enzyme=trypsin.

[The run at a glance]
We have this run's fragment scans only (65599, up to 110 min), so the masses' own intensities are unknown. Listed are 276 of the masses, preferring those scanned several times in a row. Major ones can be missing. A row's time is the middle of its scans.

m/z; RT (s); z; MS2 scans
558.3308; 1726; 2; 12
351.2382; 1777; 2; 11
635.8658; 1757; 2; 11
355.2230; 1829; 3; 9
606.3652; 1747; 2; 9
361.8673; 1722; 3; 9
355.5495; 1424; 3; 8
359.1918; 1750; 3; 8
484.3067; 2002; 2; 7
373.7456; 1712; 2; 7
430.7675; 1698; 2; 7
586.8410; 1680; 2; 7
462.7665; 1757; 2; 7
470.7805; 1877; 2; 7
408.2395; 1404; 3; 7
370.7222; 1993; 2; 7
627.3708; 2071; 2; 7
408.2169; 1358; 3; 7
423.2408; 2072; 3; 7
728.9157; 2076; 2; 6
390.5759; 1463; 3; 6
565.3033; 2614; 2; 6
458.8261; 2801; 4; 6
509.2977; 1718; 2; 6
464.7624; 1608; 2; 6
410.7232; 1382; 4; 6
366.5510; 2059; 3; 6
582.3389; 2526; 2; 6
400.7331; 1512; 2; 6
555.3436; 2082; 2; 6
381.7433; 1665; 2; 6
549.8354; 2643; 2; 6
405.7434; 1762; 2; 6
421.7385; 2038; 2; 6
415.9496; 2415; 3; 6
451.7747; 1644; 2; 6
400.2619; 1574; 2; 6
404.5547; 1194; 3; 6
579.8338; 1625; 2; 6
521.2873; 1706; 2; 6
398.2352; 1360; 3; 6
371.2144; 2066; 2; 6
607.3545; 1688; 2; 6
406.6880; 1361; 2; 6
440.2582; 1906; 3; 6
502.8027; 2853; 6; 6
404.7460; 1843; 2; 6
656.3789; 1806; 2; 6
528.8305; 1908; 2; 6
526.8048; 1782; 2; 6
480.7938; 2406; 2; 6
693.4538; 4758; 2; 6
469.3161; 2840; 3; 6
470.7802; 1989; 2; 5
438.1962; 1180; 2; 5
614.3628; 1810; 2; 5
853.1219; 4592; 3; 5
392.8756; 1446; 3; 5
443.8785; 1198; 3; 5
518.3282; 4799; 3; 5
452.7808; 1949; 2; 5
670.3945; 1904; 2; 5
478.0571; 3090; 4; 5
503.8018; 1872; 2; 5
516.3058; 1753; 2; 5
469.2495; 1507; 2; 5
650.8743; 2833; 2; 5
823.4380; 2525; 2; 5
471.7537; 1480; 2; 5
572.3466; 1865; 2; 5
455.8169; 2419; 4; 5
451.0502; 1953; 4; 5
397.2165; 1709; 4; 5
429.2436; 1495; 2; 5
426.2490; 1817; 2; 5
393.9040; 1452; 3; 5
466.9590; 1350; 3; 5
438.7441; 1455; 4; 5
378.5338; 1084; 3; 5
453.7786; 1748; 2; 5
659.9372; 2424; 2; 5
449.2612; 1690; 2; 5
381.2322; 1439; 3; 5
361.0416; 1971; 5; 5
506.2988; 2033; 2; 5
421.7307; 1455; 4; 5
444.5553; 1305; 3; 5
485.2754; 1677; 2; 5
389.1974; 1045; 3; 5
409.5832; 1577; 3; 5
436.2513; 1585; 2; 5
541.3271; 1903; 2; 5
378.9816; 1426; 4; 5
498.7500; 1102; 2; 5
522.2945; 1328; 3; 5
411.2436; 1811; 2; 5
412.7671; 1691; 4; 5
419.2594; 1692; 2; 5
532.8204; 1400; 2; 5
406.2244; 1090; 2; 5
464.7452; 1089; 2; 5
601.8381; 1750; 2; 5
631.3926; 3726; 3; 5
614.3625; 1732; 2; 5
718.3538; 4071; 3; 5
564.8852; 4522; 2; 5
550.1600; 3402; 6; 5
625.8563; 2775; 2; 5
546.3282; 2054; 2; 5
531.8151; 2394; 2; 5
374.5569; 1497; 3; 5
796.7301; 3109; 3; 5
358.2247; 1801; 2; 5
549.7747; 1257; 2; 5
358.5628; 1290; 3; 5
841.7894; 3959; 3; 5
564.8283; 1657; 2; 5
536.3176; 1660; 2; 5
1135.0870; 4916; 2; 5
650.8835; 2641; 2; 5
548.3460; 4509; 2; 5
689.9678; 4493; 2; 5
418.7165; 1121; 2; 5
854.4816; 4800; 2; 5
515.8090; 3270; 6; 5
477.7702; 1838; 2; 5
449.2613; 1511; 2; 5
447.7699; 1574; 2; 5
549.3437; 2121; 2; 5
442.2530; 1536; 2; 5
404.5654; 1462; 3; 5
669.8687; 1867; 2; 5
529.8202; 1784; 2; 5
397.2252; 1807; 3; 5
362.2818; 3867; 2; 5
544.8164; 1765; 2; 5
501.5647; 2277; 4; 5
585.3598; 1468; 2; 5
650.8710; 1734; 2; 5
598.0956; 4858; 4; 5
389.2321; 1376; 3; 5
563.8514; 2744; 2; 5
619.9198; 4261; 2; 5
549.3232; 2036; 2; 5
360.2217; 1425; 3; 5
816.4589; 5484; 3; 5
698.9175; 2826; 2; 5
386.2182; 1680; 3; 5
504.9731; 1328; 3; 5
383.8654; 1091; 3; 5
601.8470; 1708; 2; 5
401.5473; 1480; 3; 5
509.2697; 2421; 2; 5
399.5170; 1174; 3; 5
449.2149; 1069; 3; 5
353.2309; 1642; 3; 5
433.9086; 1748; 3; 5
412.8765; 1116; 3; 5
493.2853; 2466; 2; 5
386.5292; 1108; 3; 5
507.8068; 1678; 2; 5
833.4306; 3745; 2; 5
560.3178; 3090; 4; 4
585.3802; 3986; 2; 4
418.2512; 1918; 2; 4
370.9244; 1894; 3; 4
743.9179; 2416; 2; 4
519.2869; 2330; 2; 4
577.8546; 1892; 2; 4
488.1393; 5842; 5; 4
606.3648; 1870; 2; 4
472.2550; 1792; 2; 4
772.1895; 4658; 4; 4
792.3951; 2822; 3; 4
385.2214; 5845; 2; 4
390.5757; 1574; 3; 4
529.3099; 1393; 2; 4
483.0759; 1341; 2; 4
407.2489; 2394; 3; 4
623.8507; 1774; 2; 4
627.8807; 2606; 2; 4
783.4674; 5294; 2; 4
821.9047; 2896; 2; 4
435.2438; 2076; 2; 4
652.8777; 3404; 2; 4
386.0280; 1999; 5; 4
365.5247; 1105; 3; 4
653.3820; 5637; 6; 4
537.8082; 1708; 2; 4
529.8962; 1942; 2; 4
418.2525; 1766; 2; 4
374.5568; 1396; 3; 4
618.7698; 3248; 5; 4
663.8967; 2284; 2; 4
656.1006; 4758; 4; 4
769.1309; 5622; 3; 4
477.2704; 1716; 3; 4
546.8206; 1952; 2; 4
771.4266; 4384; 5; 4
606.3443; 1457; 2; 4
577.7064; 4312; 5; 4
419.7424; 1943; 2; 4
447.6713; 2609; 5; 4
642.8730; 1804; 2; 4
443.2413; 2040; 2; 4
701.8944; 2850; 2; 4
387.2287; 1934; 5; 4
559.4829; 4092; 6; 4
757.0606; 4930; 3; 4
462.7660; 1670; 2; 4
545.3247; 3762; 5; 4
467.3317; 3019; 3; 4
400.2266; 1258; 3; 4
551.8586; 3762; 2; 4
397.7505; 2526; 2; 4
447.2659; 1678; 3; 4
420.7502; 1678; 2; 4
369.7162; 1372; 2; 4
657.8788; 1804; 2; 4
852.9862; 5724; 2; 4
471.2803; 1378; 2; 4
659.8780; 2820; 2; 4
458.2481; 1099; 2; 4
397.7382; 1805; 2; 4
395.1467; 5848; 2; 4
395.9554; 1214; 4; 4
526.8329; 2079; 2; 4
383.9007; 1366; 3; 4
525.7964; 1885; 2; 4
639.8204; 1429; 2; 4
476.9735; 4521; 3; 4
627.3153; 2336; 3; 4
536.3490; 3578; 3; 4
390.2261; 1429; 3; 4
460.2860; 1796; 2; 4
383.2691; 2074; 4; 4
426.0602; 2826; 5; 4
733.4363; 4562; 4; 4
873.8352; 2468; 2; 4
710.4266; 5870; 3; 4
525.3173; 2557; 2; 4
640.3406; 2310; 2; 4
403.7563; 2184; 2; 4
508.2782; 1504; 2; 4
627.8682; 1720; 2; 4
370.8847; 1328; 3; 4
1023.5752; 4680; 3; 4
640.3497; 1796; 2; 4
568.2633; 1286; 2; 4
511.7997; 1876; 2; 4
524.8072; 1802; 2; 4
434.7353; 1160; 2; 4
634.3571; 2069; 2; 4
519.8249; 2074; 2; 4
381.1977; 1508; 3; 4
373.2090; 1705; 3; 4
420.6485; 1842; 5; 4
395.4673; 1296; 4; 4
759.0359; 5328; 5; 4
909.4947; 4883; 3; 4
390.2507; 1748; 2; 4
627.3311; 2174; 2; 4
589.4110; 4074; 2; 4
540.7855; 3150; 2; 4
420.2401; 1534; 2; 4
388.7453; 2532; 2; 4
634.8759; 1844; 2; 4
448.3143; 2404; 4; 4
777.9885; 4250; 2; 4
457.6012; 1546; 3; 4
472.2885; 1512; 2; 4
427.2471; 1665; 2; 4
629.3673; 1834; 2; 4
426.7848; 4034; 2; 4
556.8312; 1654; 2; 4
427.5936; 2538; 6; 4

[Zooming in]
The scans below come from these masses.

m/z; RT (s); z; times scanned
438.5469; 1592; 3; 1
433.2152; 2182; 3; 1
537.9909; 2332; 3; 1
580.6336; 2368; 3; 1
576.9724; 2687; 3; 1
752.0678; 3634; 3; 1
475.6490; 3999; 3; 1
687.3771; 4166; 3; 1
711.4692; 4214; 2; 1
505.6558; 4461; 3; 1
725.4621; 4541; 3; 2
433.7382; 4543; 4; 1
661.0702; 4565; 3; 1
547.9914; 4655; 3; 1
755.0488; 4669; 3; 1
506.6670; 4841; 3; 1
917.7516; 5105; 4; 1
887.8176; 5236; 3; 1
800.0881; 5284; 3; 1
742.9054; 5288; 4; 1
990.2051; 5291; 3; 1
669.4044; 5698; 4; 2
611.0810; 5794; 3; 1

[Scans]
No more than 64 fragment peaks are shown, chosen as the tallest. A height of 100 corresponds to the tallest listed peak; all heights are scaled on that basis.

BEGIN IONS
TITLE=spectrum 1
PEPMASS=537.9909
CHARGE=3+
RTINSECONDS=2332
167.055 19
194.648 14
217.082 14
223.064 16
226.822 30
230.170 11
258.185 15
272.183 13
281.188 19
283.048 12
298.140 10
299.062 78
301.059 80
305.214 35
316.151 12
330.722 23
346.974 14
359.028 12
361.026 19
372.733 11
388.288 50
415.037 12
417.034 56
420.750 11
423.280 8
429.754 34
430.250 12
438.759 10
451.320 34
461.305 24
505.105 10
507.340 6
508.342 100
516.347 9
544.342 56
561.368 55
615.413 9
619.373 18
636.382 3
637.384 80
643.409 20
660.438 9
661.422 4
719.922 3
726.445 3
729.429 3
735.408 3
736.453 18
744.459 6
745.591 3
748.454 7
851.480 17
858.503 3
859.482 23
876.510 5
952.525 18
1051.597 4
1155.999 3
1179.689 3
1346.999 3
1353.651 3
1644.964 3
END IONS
Proposed sequence: QK(+304.21)VTDVEGK(+304.21) [confident, 99%]
Fragment annotation: y(2) at 508.342 | y(3) at 637.384 | b(2)-17 at 544.342 | b(2) at 561.368 | cleaved tag at 305.214 | y(1) at 451.320 | b(5)-18(2+) at 429.754 | b(3)(2+) at 330.722 | b(5)-17 at 859.482 | b(3)-17 at 643.409 | b(2)(2+) at 281.188 | y(4) at 736.453 | y(6) at 952.525 | y(3)-18 at 619.373 | y(5) at 851.480 | internal TD at 217.082 | b(2)-18(2+) at 272.183 | b(5)-17(2+) at 430.250 | internal VTD at 316.151 | b(4)-17(2+) at 372.733 | internal VTD-18 at 298.140 | b(5)(2+) at 438.759 | b(3) at 660.438 | internal K(+304.21)VTD at 748.454 | b(4)-17 at 744.459 | b(5) at 876.510 | y(7) at 1051.597 | b(5)-18 at 858.503

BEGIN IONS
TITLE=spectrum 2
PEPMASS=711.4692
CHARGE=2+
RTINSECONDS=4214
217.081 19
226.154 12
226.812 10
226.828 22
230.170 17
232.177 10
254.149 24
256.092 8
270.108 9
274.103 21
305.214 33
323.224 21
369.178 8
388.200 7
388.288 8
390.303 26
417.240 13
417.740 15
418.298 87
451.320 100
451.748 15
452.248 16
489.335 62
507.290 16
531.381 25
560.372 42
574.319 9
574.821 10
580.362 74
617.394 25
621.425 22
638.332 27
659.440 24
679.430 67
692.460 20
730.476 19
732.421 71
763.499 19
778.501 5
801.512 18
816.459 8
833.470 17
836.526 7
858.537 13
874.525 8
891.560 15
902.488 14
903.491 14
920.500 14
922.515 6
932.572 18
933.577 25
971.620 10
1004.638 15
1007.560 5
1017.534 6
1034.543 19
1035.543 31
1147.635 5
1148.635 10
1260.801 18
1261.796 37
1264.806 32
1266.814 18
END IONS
Proposed sequence: (+304.21)-LIQAAGLK(+304.21) [confident, 99%]
Fragment annotation: y(1) at 451.320 | b(1) at 418.298 | cleaved tag at 305.214 | a(1) at 390.303 | b(2) at 531.381 | b(3) at 659.440 | y(3) at 621.425 | y(4) at 692.460 | y(5) at 763.499 | b(4) at 730.476 | b(5) at 801.512 | y(7) at 1004.638 | y(6) at 891.560 | b(6) at 858.537 | b(7) at 971.620 | y(6)-17 at 874.525
Probable second peptide in the scan: (+304.21)-IAAGDTSNLGDTSTLADPGVVEK(+304.21) (4+), giving b(2) at 489.335 | b(3) at 560.372 | y(2) at 580.362 | b(4) at 617.394 | y(3) at 679.430 | b(5) at 732.421 | y(4) at 778.501 | b(6) at 833.470 | b(7) at 920.500 | y(6) at 932.572 | b(8) at 1034.543

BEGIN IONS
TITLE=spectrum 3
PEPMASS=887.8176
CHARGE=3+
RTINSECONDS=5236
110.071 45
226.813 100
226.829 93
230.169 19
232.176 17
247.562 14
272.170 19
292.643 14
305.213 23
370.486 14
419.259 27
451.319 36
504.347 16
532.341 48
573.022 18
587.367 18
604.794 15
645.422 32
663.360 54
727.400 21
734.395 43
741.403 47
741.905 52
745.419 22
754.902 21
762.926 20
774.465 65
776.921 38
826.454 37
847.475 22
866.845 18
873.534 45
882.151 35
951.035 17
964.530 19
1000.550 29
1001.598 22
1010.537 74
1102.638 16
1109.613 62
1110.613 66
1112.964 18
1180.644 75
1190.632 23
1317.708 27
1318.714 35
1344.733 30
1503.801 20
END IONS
Proposed sequence: (+304.21)-NLLEVGAGTGQHAVYLAPFFPR [confident, 99%]
Fragment annotation: y(10) at 1180.644 | y(8) at 1010.537 | y(9) 13C at 1110.613 | b(4) at 774.465 | y(9) at 1109.613 | y(5) at 663.360 | b(12)(2+) 13C at 741.905 | b(2) at 532.341 | b(12)(2+) at 741.403 | b(5) at 873.534 | imm H at 110.071 | y(6) at 734.395 | b(13)(2+) at 776.921 | b(14)(2+) at 826.454 | y(11) 13C at 1318.714 | p-17(3+) at 882.151 | b(3) at 645.422 | b(11) at 1344.733 | b(1) at 419.259 | y(11) at 1317.708 | cleaved tag at 305.213 | b(7) at 1001.598 | y(7) at 847.475 | y(2) at 272.170 | b(16)(2+) at 964.530 | a(2) at 504.347

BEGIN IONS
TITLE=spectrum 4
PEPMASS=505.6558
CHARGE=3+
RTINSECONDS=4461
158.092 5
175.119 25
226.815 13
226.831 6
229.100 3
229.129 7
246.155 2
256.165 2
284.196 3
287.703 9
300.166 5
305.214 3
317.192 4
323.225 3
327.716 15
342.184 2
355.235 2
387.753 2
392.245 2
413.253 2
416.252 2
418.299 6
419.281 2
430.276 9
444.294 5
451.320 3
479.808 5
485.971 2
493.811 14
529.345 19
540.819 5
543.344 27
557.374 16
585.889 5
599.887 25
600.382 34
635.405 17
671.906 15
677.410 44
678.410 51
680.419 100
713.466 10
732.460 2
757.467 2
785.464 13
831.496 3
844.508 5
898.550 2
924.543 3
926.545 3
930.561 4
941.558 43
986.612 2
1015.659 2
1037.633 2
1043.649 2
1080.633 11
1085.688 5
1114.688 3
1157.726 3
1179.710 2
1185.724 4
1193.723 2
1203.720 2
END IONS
Proposed sequence: (+304.21)-IRPMIAVLAAR [confident, 99%]
Fragment annotation: y(9) at 941.558 | y(6) at 600.382 | b(7)(2+) at 543.344 | b(8)(2+) at 599.887 | y(1) at 175.119 | y(5) at 529.345 | b(9)(2+) at 635.405 | b(2)-17 at 557.374 | b(3)-17(2+) at 327.716 | b(6)(2+) at 493.811 | b(4)-17 at 785.464 | y(10)-17 at 1080.633 | y(7) at 713.466 | y(4) at 430.276 | b(2)(2+) at 287.703 | y(2)-17 at 229.129 | b(1) at 418.299 | y(1)-17 at 158.092 | y(3)-17 at 300.166 | y(8) at 844.508 | y(10)-17(2+) at 540.819 | b(7) at 1085.688 | y(3) at 317.192 | internal IAV at 284.196 | cleaved tag at 305.214 | internal PM at 229.100 | y(4)-17 at 413.253 | y(2) at 246.155 | b(5)-17 at 898.550 | internal PMI at 342.184 | internal AVLA at 355.235 | internal LAA at 256.165 | b(6) at 986.612

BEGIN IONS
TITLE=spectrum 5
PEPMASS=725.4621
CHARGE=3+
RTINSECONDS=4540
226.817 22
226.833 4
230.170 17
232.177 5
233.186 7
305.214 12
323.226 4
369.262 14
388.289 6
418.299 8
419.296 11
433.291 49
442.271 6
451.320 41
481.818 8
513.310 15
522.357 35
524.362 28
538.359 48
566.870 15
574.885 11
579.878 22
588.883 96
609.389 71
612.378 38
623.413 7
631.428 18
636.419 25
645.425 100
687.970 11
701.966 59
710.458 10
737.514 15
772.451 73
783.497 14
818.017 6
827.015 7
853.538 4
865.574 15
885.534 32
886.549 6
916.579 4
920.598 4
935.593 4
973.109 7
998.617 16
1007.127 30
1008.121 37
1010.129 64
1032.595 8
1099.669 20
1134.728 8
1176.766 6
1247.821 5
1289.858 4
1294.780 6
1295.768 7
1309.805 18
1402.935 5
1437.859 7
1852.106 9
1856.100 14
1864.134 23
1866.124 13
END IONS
Proposed sequence: (+304.21)-K(+304.21)QPLTLLYSAK(+304.21) [confident, 99%]
Fragment annotation: b(6)(2+) at 645.425 | b(5)(2+) at 588.883 | y(4) at 772.451 | y(3) at 609.389 | b(7)(2+) at 701.966 | b(2)(2+) at 433.291 | b(4)(2+) at 538.359 | y(1) at 451.320 | y(2) at 522.357 | y(5) at 885.534 | b(6)-18(2+) at 636.419 | b(5)-18(2+) at 579.878 | y(7) at 1099.669 | y(9) at 1309.805 | y(6) at 998.617 | b(2) at 865.574 | b(1) at 737.514 | b(8)(2+) at 783.497 | b(1)(2+) at 369.262 | cleaved tag at 305.214 | b(3)(2+) at 481.818 | y(10) at 1437.859 | b(9)(2+) at 827.015 | b(5) at 1176.766 | b(7) at 1402.935

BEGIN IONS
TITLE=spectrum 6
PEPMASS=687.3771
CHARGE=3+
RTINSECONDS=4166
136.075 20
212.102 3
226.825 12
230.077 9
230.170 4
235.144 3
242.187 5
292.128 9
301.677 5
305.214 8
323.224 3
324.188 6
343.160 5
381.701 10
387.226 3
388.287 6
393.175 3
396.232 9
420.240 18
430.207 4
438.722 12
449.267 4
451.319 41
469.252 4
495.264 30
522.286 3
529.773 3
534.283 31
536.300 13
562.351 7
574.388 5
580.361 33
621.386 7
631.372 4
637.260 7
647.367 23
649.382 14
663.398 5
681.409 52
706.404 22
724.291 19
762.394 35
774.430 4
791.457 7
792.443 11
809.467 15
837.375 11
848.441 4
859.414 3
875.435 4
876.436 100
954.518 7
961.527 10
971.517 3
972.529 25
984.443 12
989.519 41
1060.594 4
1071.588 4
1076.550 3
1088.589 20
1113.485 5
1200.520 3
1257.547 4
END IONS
Proposed sequence: (+304.21)-N(+0.98)NLDNLVYQTEK(+304.21) [confident, 98%]
Fragment annotation: b(5) at 876.436 | y(3) at 681.409 | y(1) at 451.319 | b(6) at 989.519 | b(4) at 762.394 | y(2) at 580.361 | b(2) at 534.283 | y(5) at 972.529 | b(3) at 647.367 | b(7) at 1088.589 | imm Y at 136.075 | b(1) at 420.240 | y(4) at 809.467 | y(6)(2+) at 536.300 | y(4)-17 at 792.443 | a(6) at 961.527 | internal DN at 230.077 | internal YQ at 292.128 | y(4)-18(2+) at 396.232 | cleaved tag at 305.214 | y(5)-18 at 954.518 | y(2)-18 at 562.351 | y(4)-18 at 791.457 | y(3)-18 at 663.398 | internal NLD at 343.160 | a(5) at 848.441 | y(6) at 1071.588 | a(7) at 1060.594 | internal YQT at 393.175 | b(5)-17 at 859.414 | b(6)-18 at 971.517

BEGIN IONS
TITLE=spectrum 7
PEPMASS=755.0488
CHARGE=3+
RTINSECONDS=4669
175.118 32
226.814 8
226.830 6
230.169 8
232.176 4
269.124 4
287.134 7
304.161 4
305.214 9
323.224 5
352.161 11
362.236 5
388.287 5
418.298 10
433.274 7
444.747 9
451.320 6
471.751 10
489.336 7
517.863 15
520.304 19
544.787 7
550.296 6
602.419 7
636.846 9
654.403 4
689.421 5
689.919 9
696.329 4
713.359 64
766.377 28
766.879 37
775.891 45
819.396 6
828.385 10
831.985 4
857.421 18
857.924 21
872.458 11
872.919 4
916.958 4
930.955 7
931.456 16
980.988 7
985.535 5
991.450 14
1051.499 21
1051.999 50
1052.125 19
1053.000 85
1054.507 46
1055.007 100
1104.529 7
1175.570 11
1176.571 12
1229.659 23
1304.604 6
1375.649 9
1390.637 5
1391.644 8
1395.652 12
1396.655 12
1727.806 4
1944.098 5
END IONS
Proposed sequence: (+304.21)-GASPDRAEALYDYFVER [confident, 99%]
Fragment annotation: y(5) at 713.359 | b(12)(2+) at 775.891 | b(12)-18(2+) at 766.879 | y(1) at 175.118 | y(12)(2+) at 766.377 | b(13)(2+) 13C at 857.924 | b(3) at 520.304 | b(13)(2+) at 857.421 | y(7) at 991.450 | y(9) 13C at 1176.571 | y(9) at 1175.570 | y(6) at 828.385 | b(7)-17(2+) at 471.751 | b(10)(2+) at 636.846 | y(11) at 1375.649 | cleaved tag at 305.214 | b(6)(2+) at 444.747 | b(2) at 433.274 | y(8) at 1104.529 | b(8)(2+) at 544.787 | y(2)-17 at 287.134 | b(14)(2+) at 930.955 | y(10) at 1304.604 | y(4) at 550.296 | b(1) at 362.236 | y(2) at 304.161 | y(5)-17 at 696.329
Probable second peptide in the scan: (+304.21)-LAIK(+304.21)PFISPASNQIR (3+), giving b(2) at 489.336 | b(3) at 602.419 | y(8) at 872.458 | y(9) at 985.535 | y(11) at 1229.659

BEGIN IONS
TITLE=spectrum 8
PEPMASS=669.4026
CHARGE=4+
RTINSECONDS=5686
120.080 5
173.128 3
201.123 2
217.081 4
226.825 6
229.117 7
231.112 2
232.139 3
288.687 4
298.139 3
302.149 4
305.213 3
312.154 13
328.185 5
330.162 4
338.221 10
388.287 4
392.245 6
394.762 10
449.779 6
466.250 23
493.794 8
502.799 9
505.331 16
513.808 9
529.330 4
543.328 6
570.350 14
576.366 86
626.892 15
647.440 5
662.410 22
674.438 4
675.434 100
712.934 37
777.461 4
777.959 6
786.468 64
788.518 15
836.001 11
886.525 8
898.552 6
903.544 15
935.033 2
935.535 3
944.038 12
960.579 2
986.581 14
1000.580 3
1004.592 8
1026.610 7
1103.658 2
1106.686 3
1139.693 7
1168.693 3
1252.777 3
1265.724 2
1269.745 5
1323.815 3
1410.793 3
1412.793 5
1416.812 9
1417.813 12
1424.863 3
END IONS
Proposed sequence: (+304.21)-SLAVLDTVFTALLQK(+304.21)PHGR [confident, 99%]
Fragment annotation: b(4) at 675.434 | b(3) at 576.366 | y(11)(2+) at 786.468 | y(10)(2+) at 712.934 | y(4) at 466.250 | y(9)(2+) at 662.410 | b(2) at 505.331 | b(5) at 788.518 | b(6) at 903.544 | y(8)(2+) at 626.892 | b(7)-18 at 986.581 | y(7)(2+) at 570.350 | y(14)(2+) at 944.038 | y(12)(2+) at 836.001 | y(6)(2+) at 513.808 | b(7) at 1004.592 | y(13)(2+) at 886.525 | y(7) at 1139.693 | y(6) at 1026.610 | internal LD at 229.117 | y(5)(2+) at 449.779 | b(1) at 392.245 | y(5) at 898.552 | y(11)-17(2+) at 777.959 | internal VLD at 328.185 | imm F at 120.080 | a(4) at 647.440 | y(11)-18(2+) at 777.461 | internal DT at 217.081 | cleaved tag at 305.213 | y(8) at 1252.777 | y(2) at 232.139 | y(15)(2+) at 1000.580 | y(9) at 1323.815 | y(14)-18(2+) 13C at 935.535 | internal TV-28 at 173.128 | y(10) at 1424.863 | y(14)-18(2+) at 935.033 | internal TV at 201.123 | b(8) at 1103.658

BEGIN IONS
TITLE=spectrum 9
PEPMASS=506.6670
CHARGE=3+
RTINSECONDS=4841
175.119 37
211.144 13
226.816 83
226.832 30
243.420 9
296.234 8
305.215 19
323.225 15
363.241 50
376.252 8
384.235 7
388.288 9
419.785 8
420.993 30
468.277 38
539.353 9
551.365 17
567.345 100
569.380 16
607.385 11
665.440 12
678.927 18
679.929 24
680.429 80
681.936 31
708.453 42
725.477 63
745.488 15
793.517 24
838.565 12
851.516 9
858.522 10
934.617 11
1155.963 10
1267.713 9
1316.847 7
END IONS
Proposed sequence: (+304.21)-YVILPLALRR [confident, 98%]
Fragment annotation: b(2) at 567.345 | b(3) at 680.429 | y(6) at 725.477 | y(6)(2+) at 363.241 | y(6)-17 at 708.453 | b(1) at 468.277 | y(1) at 175.119 | b(4) at 793.517 | cleaved tag at 305.215 | internal PLALR at 551.365 | internal LP at 211.144 | y(7) at 838.565 | y(8)-17 at 934.617 | a(2) at 539.353 | y(7)(2+) at 419.785

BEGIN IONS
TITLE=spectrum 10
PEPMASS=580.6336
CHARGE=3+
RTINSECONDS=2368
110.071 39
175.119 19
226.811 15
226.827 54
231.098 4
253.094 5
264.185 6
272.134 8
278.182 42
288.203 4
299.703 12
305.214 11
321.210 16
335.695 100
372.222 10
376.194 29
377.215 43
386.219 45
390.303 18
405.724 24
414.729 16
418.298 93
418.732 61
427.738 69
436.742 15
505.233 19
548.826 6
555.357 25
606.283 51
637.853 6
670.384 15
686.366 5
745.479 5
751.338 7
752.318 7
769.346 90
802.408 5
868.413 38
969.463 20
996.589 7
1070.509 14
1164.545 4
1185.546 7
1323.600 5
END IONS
Proposed sequence: (+304.21)-IHDTTVYTESNR [confident, 99%]
Fragment annotation: b(3)(2+) at 335.695 | b(1) at 418.298 | y(6) at 769.346 | b(5)-18(2+) at 427.738 | y(5) at 606.283 | b(4)(2+) at 386.219 | b(4)-18(2+) at 377.215 | b(2)(2+) at 278.182 | imm H at 110.071 | y(7) at 868.413 | y(3) at 376.194 | b(2) at 555.357 | y(8) at 969.463 | y(4) at 505.233 | y(1) at 175.119 | a(1) at 390.303 | b(3) at 670.384 | b(5)(2+) at 436.742 | y(9) at 1070.509 | cleaved tag at 305.214 | y(2)-17 at 272.134 | y(6)-18 at 751.338 | y(10) at 1185.546 | y(6)-17 at 752.318 | internal HD at 253.094 | internal TE at 231.098

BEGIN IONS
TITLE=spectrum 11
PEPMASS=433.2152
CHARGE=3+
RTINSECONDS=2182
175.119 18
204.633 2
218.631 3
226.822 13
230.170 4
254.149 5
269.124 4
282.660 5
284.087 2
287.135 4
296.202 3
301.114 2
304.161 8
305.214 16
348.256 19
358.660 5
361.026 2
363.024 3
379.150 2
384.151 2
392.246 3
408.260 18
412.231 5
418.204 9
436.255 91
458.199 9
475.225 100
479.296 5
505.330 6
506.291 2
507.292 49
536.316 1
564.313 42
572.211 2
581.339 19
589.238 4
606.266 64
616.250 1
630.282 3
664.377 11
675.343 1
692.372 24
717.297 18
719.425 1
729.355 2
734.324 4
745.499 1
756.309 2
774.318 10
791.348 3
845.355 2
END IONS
Proposed sequence: (+304.21)-MAGQMGNER [confident, 99%]
Fragment annotation: y(4) at 475.225 | b(1) at 436.255 | y(5) at 606.266 | b(2) at 507.292 | b(3) at 564.313 | b(4) at 692.372 | y(1) at 175.119 | y(6)-17 at 717.297 | a(1) at 408.260 | cleaved tag at 305.214 | a(4) at 664.377 | y(7)-17 at 774.318 | y(4)-17 at 458.199 | y(3) at 418.204 | y(2) at 304.161 | y(6)-18(2+) at 358.660 | a(2) at 479.296 | y(2)-17 at 287.135 | y(5)-17 at 589.238 | y(6) at 734.324 | y(7) at 791.348 | internal GNE at 301.114 | y(8)-17 at 845.355 | a(3) at 536.316 | b(4)-17 at 675.343

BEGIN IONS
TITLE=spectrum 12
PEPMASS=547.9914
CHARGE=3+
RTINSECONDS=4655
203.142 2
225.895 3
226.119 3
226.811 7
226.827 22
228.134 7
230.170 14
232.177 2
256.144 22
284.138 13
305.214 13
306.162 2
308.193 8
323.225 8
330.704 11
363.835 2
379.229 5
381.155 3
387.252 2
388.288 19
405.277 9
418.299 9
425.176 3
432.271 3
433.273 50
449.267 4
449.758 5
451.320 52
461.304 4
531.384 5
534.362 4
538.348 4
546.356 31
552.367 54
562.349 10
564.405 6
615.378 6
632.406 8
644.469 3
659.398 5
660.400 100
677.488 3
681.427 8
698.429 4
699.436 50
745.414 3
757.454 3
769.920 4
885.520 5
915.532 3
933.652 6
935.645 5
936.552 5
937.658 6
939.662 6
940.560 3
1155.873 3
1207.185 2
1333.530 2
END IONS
Proposed sequence: (+304.21)-QLNPWFTK(+304.21) [confident, 99%]
Fragment annotation: b(3) at 660.400 | y(2) at 552.367 | y(1) at 451.320 | b(1) at 433.273 | y(3) at 699.436 | b(2) at 546.356 | internal PW-28 at 256.144 | cleaved tag at 305.214 | internal PW at 284.138 | a(1) at 405.277 | a(3) at 632.406 | y(3)-18 at 681.427 | internal LN at 228.134 | y(4) at 885.520 | y(2)-18 at 534.362 | b(4) at 757.454

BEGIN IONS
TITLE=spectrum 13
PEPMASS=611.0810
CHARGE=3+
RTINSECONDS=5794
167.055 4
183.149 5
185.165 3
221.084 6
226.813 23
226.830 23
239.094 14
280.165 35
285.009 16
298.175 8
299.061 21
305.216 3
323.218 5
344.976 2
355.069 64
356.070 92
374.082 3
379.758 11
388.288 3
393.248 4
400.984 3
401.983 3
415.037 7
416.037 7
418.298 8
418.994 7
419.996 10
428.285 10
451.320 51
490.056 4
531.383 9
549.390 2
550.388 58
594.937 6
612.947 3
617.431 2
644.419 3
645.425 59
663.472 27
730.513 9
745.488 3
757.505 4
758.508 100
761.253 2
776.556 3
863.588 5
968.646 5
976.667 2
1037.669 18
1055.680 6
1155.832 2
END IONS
Proposed sequence: (+304.21)-LLNLPLSILVK(+304.21) [confident, 99%]
Fragment annotation: b(4) at 758.508 | b(3) at 645.425 | y(2) at 550.388 | y(1) at 451.320 | internal PLS-18 at 280.165 | y(3) at 663.472 | b(7)-18 at 1037.669 | a(4) at 730.513 | b(2) at 531.383 | internal PLS at 298.175 | b(1) at 418.298 | b(7) at 1055.680 | y(5) at 863.588 | b(6) at 968.646 | cleaved tag at 305.216 | y(4) at 776.556 | a(3) at 617.431 | y(6) at 976.667

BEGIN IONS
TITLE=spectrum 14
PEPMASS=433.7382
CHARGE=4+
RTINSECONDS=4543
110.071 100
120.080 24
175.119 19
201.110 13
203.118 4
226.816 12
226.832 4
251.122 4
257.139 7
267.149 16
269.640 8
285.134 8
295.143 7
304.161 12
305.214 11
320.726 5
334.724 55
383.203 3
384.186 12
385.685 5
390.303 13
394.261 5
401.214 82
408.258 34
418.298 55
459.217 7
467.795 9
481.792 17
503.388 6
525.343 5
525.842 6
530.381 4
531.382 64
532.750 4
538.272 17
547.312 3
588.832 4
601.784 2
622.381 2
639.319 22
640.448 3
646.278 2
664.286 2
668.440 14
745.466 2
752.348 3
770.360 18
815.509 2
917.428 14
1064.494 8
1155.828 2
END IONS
Proposed sequence: (+304.21)-LLHFFMTHPER [confident, 99%]
Fragment annotation: imm H at 110.071 | y(3) at 401.214 | b(2) at 531.382 | b(3)(2+) at 334.724 | b(1) at 418.298 | b(4)(2+) at 408.258 | imm F at 120.080 | y(5) at 639.319 | y(1) at 175.119 | y(6) at 770.360 | b(5)(2+) at 481.792 | y(4) at 538.272 | internal FF-28 at 267.149 | y(7) at 917.428 | b(3) at 668.440 | y(3)(2+) at 201.110 | a(1) at 390.303 | y(3)-17 at 384.186 | y(2) at 304.161 | cleaved tag at 305.214 | internal HF at 285.134 | y(8) at 1064.494 | y(4)(2+) at 269.640 | y(7)(2+) at 459.217 | internal HF-28 at 257.139 | internal FF at 295.143 | a(2) at 503.388 | y(6)(2+) at 385.685 | b(7)-18(2+) at 588.832 | y(8)(2+) at 532.750 | b(6)(2+) at 547.312 | y(3)-18 at 383.203 | a(3) at 640.448 | y(6)-18 at 752.348 | b(4) at 815.509

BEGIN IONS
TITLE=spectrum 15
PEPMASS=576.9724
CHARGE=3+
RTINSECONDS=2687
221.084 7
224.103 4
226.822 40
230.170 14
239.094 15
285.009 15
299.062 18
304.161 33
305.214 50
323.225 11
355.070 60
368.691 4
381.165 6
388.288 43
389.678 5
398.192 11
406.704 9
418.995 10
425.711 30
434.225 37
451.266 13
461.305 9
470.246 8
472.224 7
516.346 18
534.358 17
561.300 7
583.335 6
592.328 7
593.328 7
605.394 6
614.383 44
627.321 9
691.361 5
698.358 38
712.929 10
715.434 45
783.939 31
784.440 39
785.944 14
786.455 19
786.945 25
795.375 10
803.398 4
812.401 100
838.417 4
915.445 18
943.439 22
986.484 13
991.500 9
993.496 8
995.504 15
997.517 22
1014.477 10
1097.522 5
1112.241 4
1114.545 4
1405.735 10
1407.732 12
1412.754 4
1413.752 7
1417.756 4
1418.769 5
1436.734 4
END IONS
Proposed sequence: unknown

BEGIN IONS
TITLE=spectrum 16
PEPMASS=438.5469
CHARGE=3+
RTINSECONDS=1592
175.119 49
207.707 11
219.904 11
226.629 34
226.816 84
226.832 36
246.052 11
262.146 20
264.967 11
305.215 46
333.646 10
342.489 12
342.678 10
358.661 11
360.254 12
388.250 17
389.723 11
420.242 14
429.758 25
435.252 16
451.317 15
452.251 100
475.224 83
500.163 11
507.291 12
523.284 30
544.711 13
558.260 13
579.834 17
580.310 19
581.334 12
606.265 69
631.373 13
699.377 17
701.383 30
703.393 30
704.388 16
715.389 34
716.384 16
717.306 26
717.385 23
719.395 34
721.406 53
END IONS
Compared with scan 11, the neutral mass is about 16.00 Da heavier. The peaks in common include scan 11's y(1), y(4) and y(5). Shifted by that mass: that scan's b(1) to 452.251, b(2) to 523.284, b(3) to 580.310.
Proposed sequence: (+304.21)-M(+15.99)AGQMGNER [confident, 99%]
Fragment annotation: b(1) at 452.251 | y(4) at 475.224 | y(5) at 606.265 | y(1) at 175.119 | cleaved tag at 305.215 | b(2) at 523.284 | y(6)-17 at 717.306 | b(3) at 580.310 | y(6)-18(2+) at 358.661

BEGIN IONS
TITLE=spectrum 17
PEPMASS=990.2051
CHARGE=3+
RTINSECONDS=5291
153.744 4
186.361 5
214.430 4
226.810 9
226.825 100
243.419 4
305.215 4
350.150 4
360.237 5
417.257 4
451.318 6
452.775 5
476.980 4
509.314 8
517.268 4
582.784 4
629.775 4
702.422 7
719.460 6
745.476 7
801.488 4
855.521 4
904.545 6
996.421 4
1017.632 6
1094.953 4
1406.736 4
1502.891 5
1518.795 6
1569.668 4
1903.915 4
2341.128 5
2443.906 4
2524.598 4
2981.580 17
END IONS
Proposed sequence: (+304.21)-STLLNAIAGFSAPSDGDVFVGGHK(+304.21) [probable, 90%]
Fragment annotation: y(4) at 702.422 | y(12) at 1518.795 | y(1) at 451.318 | b(6) at 904.545 | b(4) at 719.460 | b(7) at 1017.632 | y(5) at 801.488 | cleaved tag at 305.215

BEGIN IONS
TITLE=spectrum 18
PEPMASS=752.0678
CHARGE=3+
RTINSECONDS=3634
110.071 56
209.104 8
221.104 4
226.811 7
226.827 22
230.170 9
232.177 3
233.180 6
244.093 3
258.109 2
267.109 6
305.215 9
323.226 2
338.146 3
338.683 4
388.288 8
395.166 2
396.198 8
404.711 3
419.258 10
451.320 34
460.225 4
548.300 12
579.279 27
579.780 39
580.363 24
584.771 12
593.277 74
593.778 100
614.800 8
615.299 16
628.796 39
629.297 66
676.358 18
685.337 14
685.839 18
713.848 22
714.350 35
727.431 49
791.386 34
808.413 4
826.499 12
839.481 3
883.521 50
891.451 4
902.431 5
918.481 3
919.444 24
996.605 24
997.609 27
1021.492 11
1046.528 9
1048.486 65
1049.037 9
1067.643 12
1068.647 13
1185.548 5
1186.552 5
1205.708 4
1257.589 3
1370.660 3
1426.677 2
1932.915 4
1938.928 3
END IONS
Proposed sequence: (+304.21)-NEQDQEHALGVFEK(+304.21) picked at isotope +2 [confident, 99%]
Fragment annotation: b(7)(2+) 13C at 593.778 | b(7)(2+) at 593.277 | b(8)(2+) 13C at 629.297 | b(6) at 1048.486 | imm H at 110.071 | y(5) at 883.521 | y(3) at 727.431 | b(8)(2+) at 628.796 | b(10)(2+) 13C at 714.350 | y(1) at 451.320 | b(4) at 791.386 | y(6) 13C at 997.609 | b(5) at 919.444 | y(6) at 996.605 | y(2) at 580.363 | b(10)(2+) at 713.848 | b(9)(2+) 13C at 685.839 | b(3) at 676.358 | b(9)(2+) at 685.337 | y(7) 13C at 1068.647 | b(2) at 548.300 | y(4) at 826.499 | y(7) at 1067.643 | b(1) at 419.258 | cleaved tag at 305.215 | internal HA at 209.104 | internal EH at 267.109 | b(7) 13C at 1186.552 | b(7) at 1185.548 | a(5) at 891.451 | internal EHA at 338.146 | internal QD at 244.093 | internal EQ at 258.109 | b(10) at 1426.677 | internal QEH at 395.166

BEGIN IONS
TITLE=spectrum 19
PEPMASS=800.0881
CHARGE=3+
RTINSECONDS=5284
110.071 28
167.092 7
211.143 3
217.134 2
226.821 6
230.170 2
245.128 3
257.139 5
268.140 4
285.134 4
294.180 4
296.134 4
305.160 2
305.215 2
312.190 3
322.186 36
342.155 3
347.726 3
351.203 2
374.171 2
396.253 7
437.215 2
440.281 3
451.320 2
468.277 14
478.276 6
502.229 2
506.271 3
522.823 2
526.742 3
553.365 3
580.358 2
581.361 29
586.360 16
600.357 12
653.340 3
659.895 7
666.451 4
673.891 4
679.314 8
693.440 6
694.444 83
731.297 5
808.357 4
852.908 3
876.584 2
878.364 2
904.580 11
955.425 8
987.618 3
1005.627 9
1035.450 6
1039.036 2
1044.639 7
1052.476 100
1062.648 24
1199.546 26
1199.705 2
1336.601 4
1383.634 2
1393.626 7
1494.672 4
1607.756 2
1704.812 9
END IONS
Proposed sequence: (+304.21)-YLLPLTGHFPFEQNDFR [confident, 99%]
Fragment annotation: y(8) at 1052.476 | b(3) at 694.444 | y(2) at 322.186 | b(2) at 581.361 | imm H at 110.071 | y(9) at 1199.546 | b(7) at 1062.648 | b(1) at 468.277 | b(8)(2+) at 600.357 | b(5) at 904.580 | y(14) at 1704.812 | b(6) at 1005.627 | y(5) at 679.314 | y(7) at 955.425 | y(11) at 1393.626 | b(7)-18 at 1044.639 | y(8)-17 at 1035.450 | internal PFEQND at 731.297 | internal HF-28 at 257.139 | a(3) at 666.451 | internal PLT-18 at 294.180 | b(9)(2+) at 673.891 | internal TGH at 296.134 | y(6) at 808.357 | y(12) at 1494.672 | internal HF at 285.134 | y(10) at 1336.601 | y(8)(2+) at 526.742 | internal PLTGH at 506.271 | a(1) at 440.281 | a(2) at 553.365 | y(14)(2+) at 852.908 | internal PLT at 312.190 | internal GHF at 342.155 | b(6)-18 at 987.618 | internal PLTGHF at 653.340 | internal LP at 211.143 | internal FP at 245.128 | internal PFEQ at 502.229 | internal PFE at 374.171 | internal FP-28 at 217.134 | a(5) at 876.584 | b(15)(2+) at 1039.036 | y(3) at 437.215 | y(13) at 1607.756 | y(2)-17 at 305.160 | b(8) at 1199.705 | cleaved tag at 305.215

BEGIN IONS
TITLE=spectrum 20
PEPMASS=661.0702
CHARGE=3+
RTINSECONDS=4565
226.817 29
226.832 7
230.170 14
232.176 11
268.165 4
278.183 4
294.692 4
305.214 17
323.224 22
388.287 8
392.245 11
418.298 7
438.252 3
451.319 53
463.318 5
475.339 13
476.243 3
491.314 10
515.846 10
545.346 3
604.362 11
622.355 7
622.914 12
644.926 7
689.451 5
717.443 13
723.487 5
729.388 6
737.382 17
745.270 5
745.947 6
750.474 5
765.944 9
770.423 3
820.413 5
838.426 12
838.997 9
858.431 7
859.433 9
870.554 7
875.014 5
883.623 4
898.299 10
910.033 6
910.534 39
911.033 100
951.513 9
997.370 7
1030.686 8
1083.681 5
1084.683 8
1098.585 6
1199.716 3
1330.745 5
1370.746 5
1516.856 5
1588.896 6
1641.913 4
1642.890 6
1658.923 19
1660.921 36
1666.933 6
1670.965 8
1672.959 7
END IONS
Proposed sequence: (+304.21)-SVMDTIFK(+304.21)K(+304.21) [confident, 99%]
Fragment annotation: y(1) at 451.319 | b(4) at 737.382 | cleaved tag at 305.214 | y(5)(2+) at 622.914 | b(5) at 838.426 | b(1) at 392.245 | y(3)(2+) at 515.846 | b(2) at 491.314 | b(6) at 951.513 | b(8)(2+) at 765.944 | y(3) at 1030.686 | b(3) at 622.355 | b(7) at 1098.585 | y(7)(2+) at 745.947 | a(2) at 463.318 | b(5)-18 at 820.413 | y(2) at 883.623

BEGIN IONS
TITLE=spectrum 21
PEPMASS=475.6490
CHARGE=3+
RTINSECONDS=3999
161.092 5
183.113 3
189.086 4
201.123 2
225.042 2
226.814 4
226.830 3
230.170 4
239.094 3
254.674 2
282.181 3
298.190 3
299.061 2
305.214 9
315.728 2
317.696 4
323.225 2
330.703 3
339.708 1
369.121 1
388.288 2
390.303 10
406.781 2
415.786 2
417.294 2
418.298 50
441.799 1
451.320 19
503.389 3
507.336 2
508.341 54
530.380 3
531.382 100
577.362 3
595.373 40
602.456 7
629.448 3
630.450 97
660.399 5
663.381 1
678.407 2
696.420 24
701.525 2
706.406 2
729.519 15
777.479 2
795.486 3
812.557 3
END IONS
Proposed sequence: (+304.21)-IIVVTSGK(+304.21) [confident, 99%]
Fragment annotation: b(2) at 531.382 | b(3) at 630.450 | y(2) at 508.341 | b(1) at 418.298 | y(3) at 595.373 | y(4) at 696.420 | y(1) at 451.320 | b(4) at 729.519 | a(1) at 390.303 | cleaved tag at 305.214 | a(3) at 602.456 | internal TS-28 at 161.092 | internal TS at 189.086 | internal VT-18 at 183.113 | a(2) at 503.389 | y(3)(2+) at 298.190 | b(5)-18 at 812.557 | y(5) at 795.486 | y(3)-18 at 577.362 | y(4)-18 at 678.407 | internal VT at 201.123 | a(4) at 701.525 | y(2)(2+) at 254.674 | y(5)-18 at 777.479 | y(4)-18(2+) at 339.708

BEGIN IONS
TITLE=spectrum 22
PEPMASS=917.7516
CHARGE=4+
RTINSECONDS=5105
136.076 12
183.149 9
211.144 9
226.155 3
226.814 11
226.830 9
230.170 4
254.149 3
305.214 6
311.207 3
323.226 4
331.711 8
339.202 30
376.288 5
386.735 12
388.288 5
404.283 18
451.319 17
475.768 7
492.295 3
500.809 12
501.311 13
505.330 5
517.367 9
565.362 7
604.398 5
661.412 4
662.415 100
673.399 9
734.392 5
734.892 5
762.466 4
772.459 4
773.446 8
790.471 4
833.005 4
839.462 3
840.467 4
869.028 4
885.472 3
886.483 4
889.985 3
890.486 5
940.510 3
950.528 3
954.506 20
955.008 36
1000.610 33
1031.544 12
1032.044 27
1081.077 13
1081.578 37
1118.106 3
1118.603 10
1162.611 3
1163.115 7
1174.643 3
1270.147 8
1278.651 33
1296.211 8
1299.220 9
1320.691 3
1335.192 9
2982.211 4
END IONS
Proposed sequence: (+304.21)-VTVTGMGMVMRPITEPGVYSSGIPLQPNK(+304.21) [confident, 99%]
Fragment annotation: y(3) at 662.415 | b(8) at 1081.578 | b(15)(2+) 13C at 955.008 | y(6) at 1000.610 | internal PLQ at 339.202 | b(17)(2+) 13C at 1032.044 | b(15)(2+) at 954.506 | b(1) at 404.283 | y(1) at 451.319 | y(6)(2+) 13C at 501.311 | b(18)(2+) at 1081.077 | imm Y at 136.076 | b(17)(2+) at 1031.544 | y(6)(2+) at 500.809 | internal PI-28 at 183.149 | internal PI at 211.144 | y(3)(2+) at 331.711 | y(4)-17 at 773.446 | y(2) at 565.362 | b(19)(2+) 13C at 1163.115 | cleaved tag at 305.214 | b(11)(2+) 13C at 734.892 | b(2) at 505.330 | a(1) at 376.288 | b(11)(2+) at 734.392 | b(14)(2+) 13C at 890.486 | b(3) at 604.398 | y(4) at 790.471 | b(5) at 762.466 | y(4)-18 at 772.459 | internal PGV at 254.149 | b(7) at 950.528 | b(14)(2+) at 889.985 | b(19)(2+) at 1162.611 | b(13)(2+) at 839.462 | y(6)-17(2+) at 492.295

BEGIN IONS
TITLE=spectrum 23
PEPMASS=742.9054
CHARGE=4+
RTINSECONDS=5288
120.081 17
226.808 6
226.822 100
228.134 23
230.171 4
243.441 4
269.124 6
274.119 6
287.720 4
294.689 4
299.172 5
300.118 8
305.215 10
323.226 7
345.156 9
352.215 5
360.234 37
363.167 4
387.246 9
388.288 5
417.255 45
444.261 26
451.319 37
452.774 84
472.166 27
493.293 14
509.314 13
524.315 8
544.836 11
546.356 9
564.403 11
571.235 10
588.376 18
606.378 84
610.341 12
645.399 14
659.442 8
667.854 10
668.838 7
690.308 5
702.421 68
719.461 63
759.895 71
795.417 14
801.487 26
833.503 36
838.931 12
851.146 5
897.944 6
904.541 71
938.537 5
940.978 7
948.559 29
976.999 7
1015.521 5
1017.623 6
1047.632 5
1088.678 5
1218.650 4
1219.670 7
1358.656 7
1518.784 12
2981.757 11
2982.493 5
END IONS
Same neutral mass as scan 17, in a different charge state and at about the same time. Shared peaks include that scan's b(4), b(6), b(7), y(1), y(4), y(5) and y(12).
Proposed sequence: (+304.21)-STLLNAIAGFSAPSDGDVFVGGHK(+304.21) [confident, 99%]
Fragment annotation: b(3) at 606.378 | b(6) at 904.541 | y(12)(2+) at 759.895 | y(4) at 702.421 | b(4) at 719.461 | y(1) at 451.319 | b(5) at 833.503 | y(6) at 948.559 | internal PSDGD at 472.166 | y(5) at 801.487 | internal LN at 228.134 | y(2) at 588.376 | imm F at 120.081 | y(3) at 645.399 | y(13)(2+) at 795.417 | b(2) at 493.293 | y(12) at 1518.784 | y(14)(2+) at 838.931 | y(9)(2+) at 610.341 | internal PSDGDV at 571.235 | y(10)(2+) at 667.854 | cleaved tag at 305.215 | y(7)(2+) at 524.315 | internal PSD at 300.118 | y(9) at 1219.670 | y(16)(2+) at 940.978 | b(7) at 1017.623 | internal LNA at 299.172 | y(7) at 1047.632 | internal AGFS at 363.167 | y(2)(2+) at 294.689

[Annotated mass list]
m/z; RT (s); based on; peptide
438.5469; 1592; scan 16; (+304.21)-M(+15.99)AGQMGNER
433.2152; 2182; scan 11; (+304.21)-MAGQMGNER
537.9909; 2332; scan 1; QK(+304.21)VTDVEGK(+304.21)
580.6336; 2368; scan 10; (+304.21)-IHDTTVYTESNR
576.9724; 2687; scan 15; unassigned
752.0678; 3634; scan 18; (+304.21)-NEQDQEHALGVFEK(+304.21) picked at isotope +2
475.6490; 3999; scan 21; (+304.21)-IIVVTSGK(+304.21)
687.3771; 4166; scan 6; (+304.21)-N(+0.98)NLDNLVYQTEK(+304.21)
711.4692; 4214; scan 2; (+304.21)-LIQAAGLK(+304.21)
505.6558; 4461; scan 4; (+304.21)-IRPMIAVLAAR
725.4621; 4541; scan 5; (+304.21)-K(+304.21)QPLTLLYSAK(+304.21)
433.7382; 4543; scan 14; (+304.21)-LLHFFMTHPER
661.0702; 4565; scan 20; (+304.21)-SVMDTIFK(+304.21)K(+304.21)
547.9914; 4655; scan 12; (+304.21)-QLNPWFTK(+304.21)
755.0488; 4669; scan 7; (+304.21)-GASPDRAEALYDYFVER
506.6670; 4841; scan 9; (+304.21)-YVILPLALRR
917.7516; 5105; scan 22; (+304.21)-VTVTGMGMVMRPITEPGVYSSGIPLQPNK(+304.21)
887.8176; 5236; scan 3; (+304.21)-NLLEVGAGTGQHAVYLAPFFPR
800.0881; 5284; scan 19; (+304.21)-YLLPLTGHFPFEQNDFR
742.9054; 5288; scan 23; (+304.21)-STLLNAIAGFSAPSDGDVFVGGHK(+304.21)
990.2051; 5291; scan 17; (+304.21)-STLLNAIAGFSAPSDGDVFVGGHK(+304.21)
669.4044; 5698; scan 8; (+304.21)-SLAVLDTVFTALLQK(+304.21)PHGR
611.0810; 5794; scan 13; (+304.21)-LLNLPLSILVK(+304.21)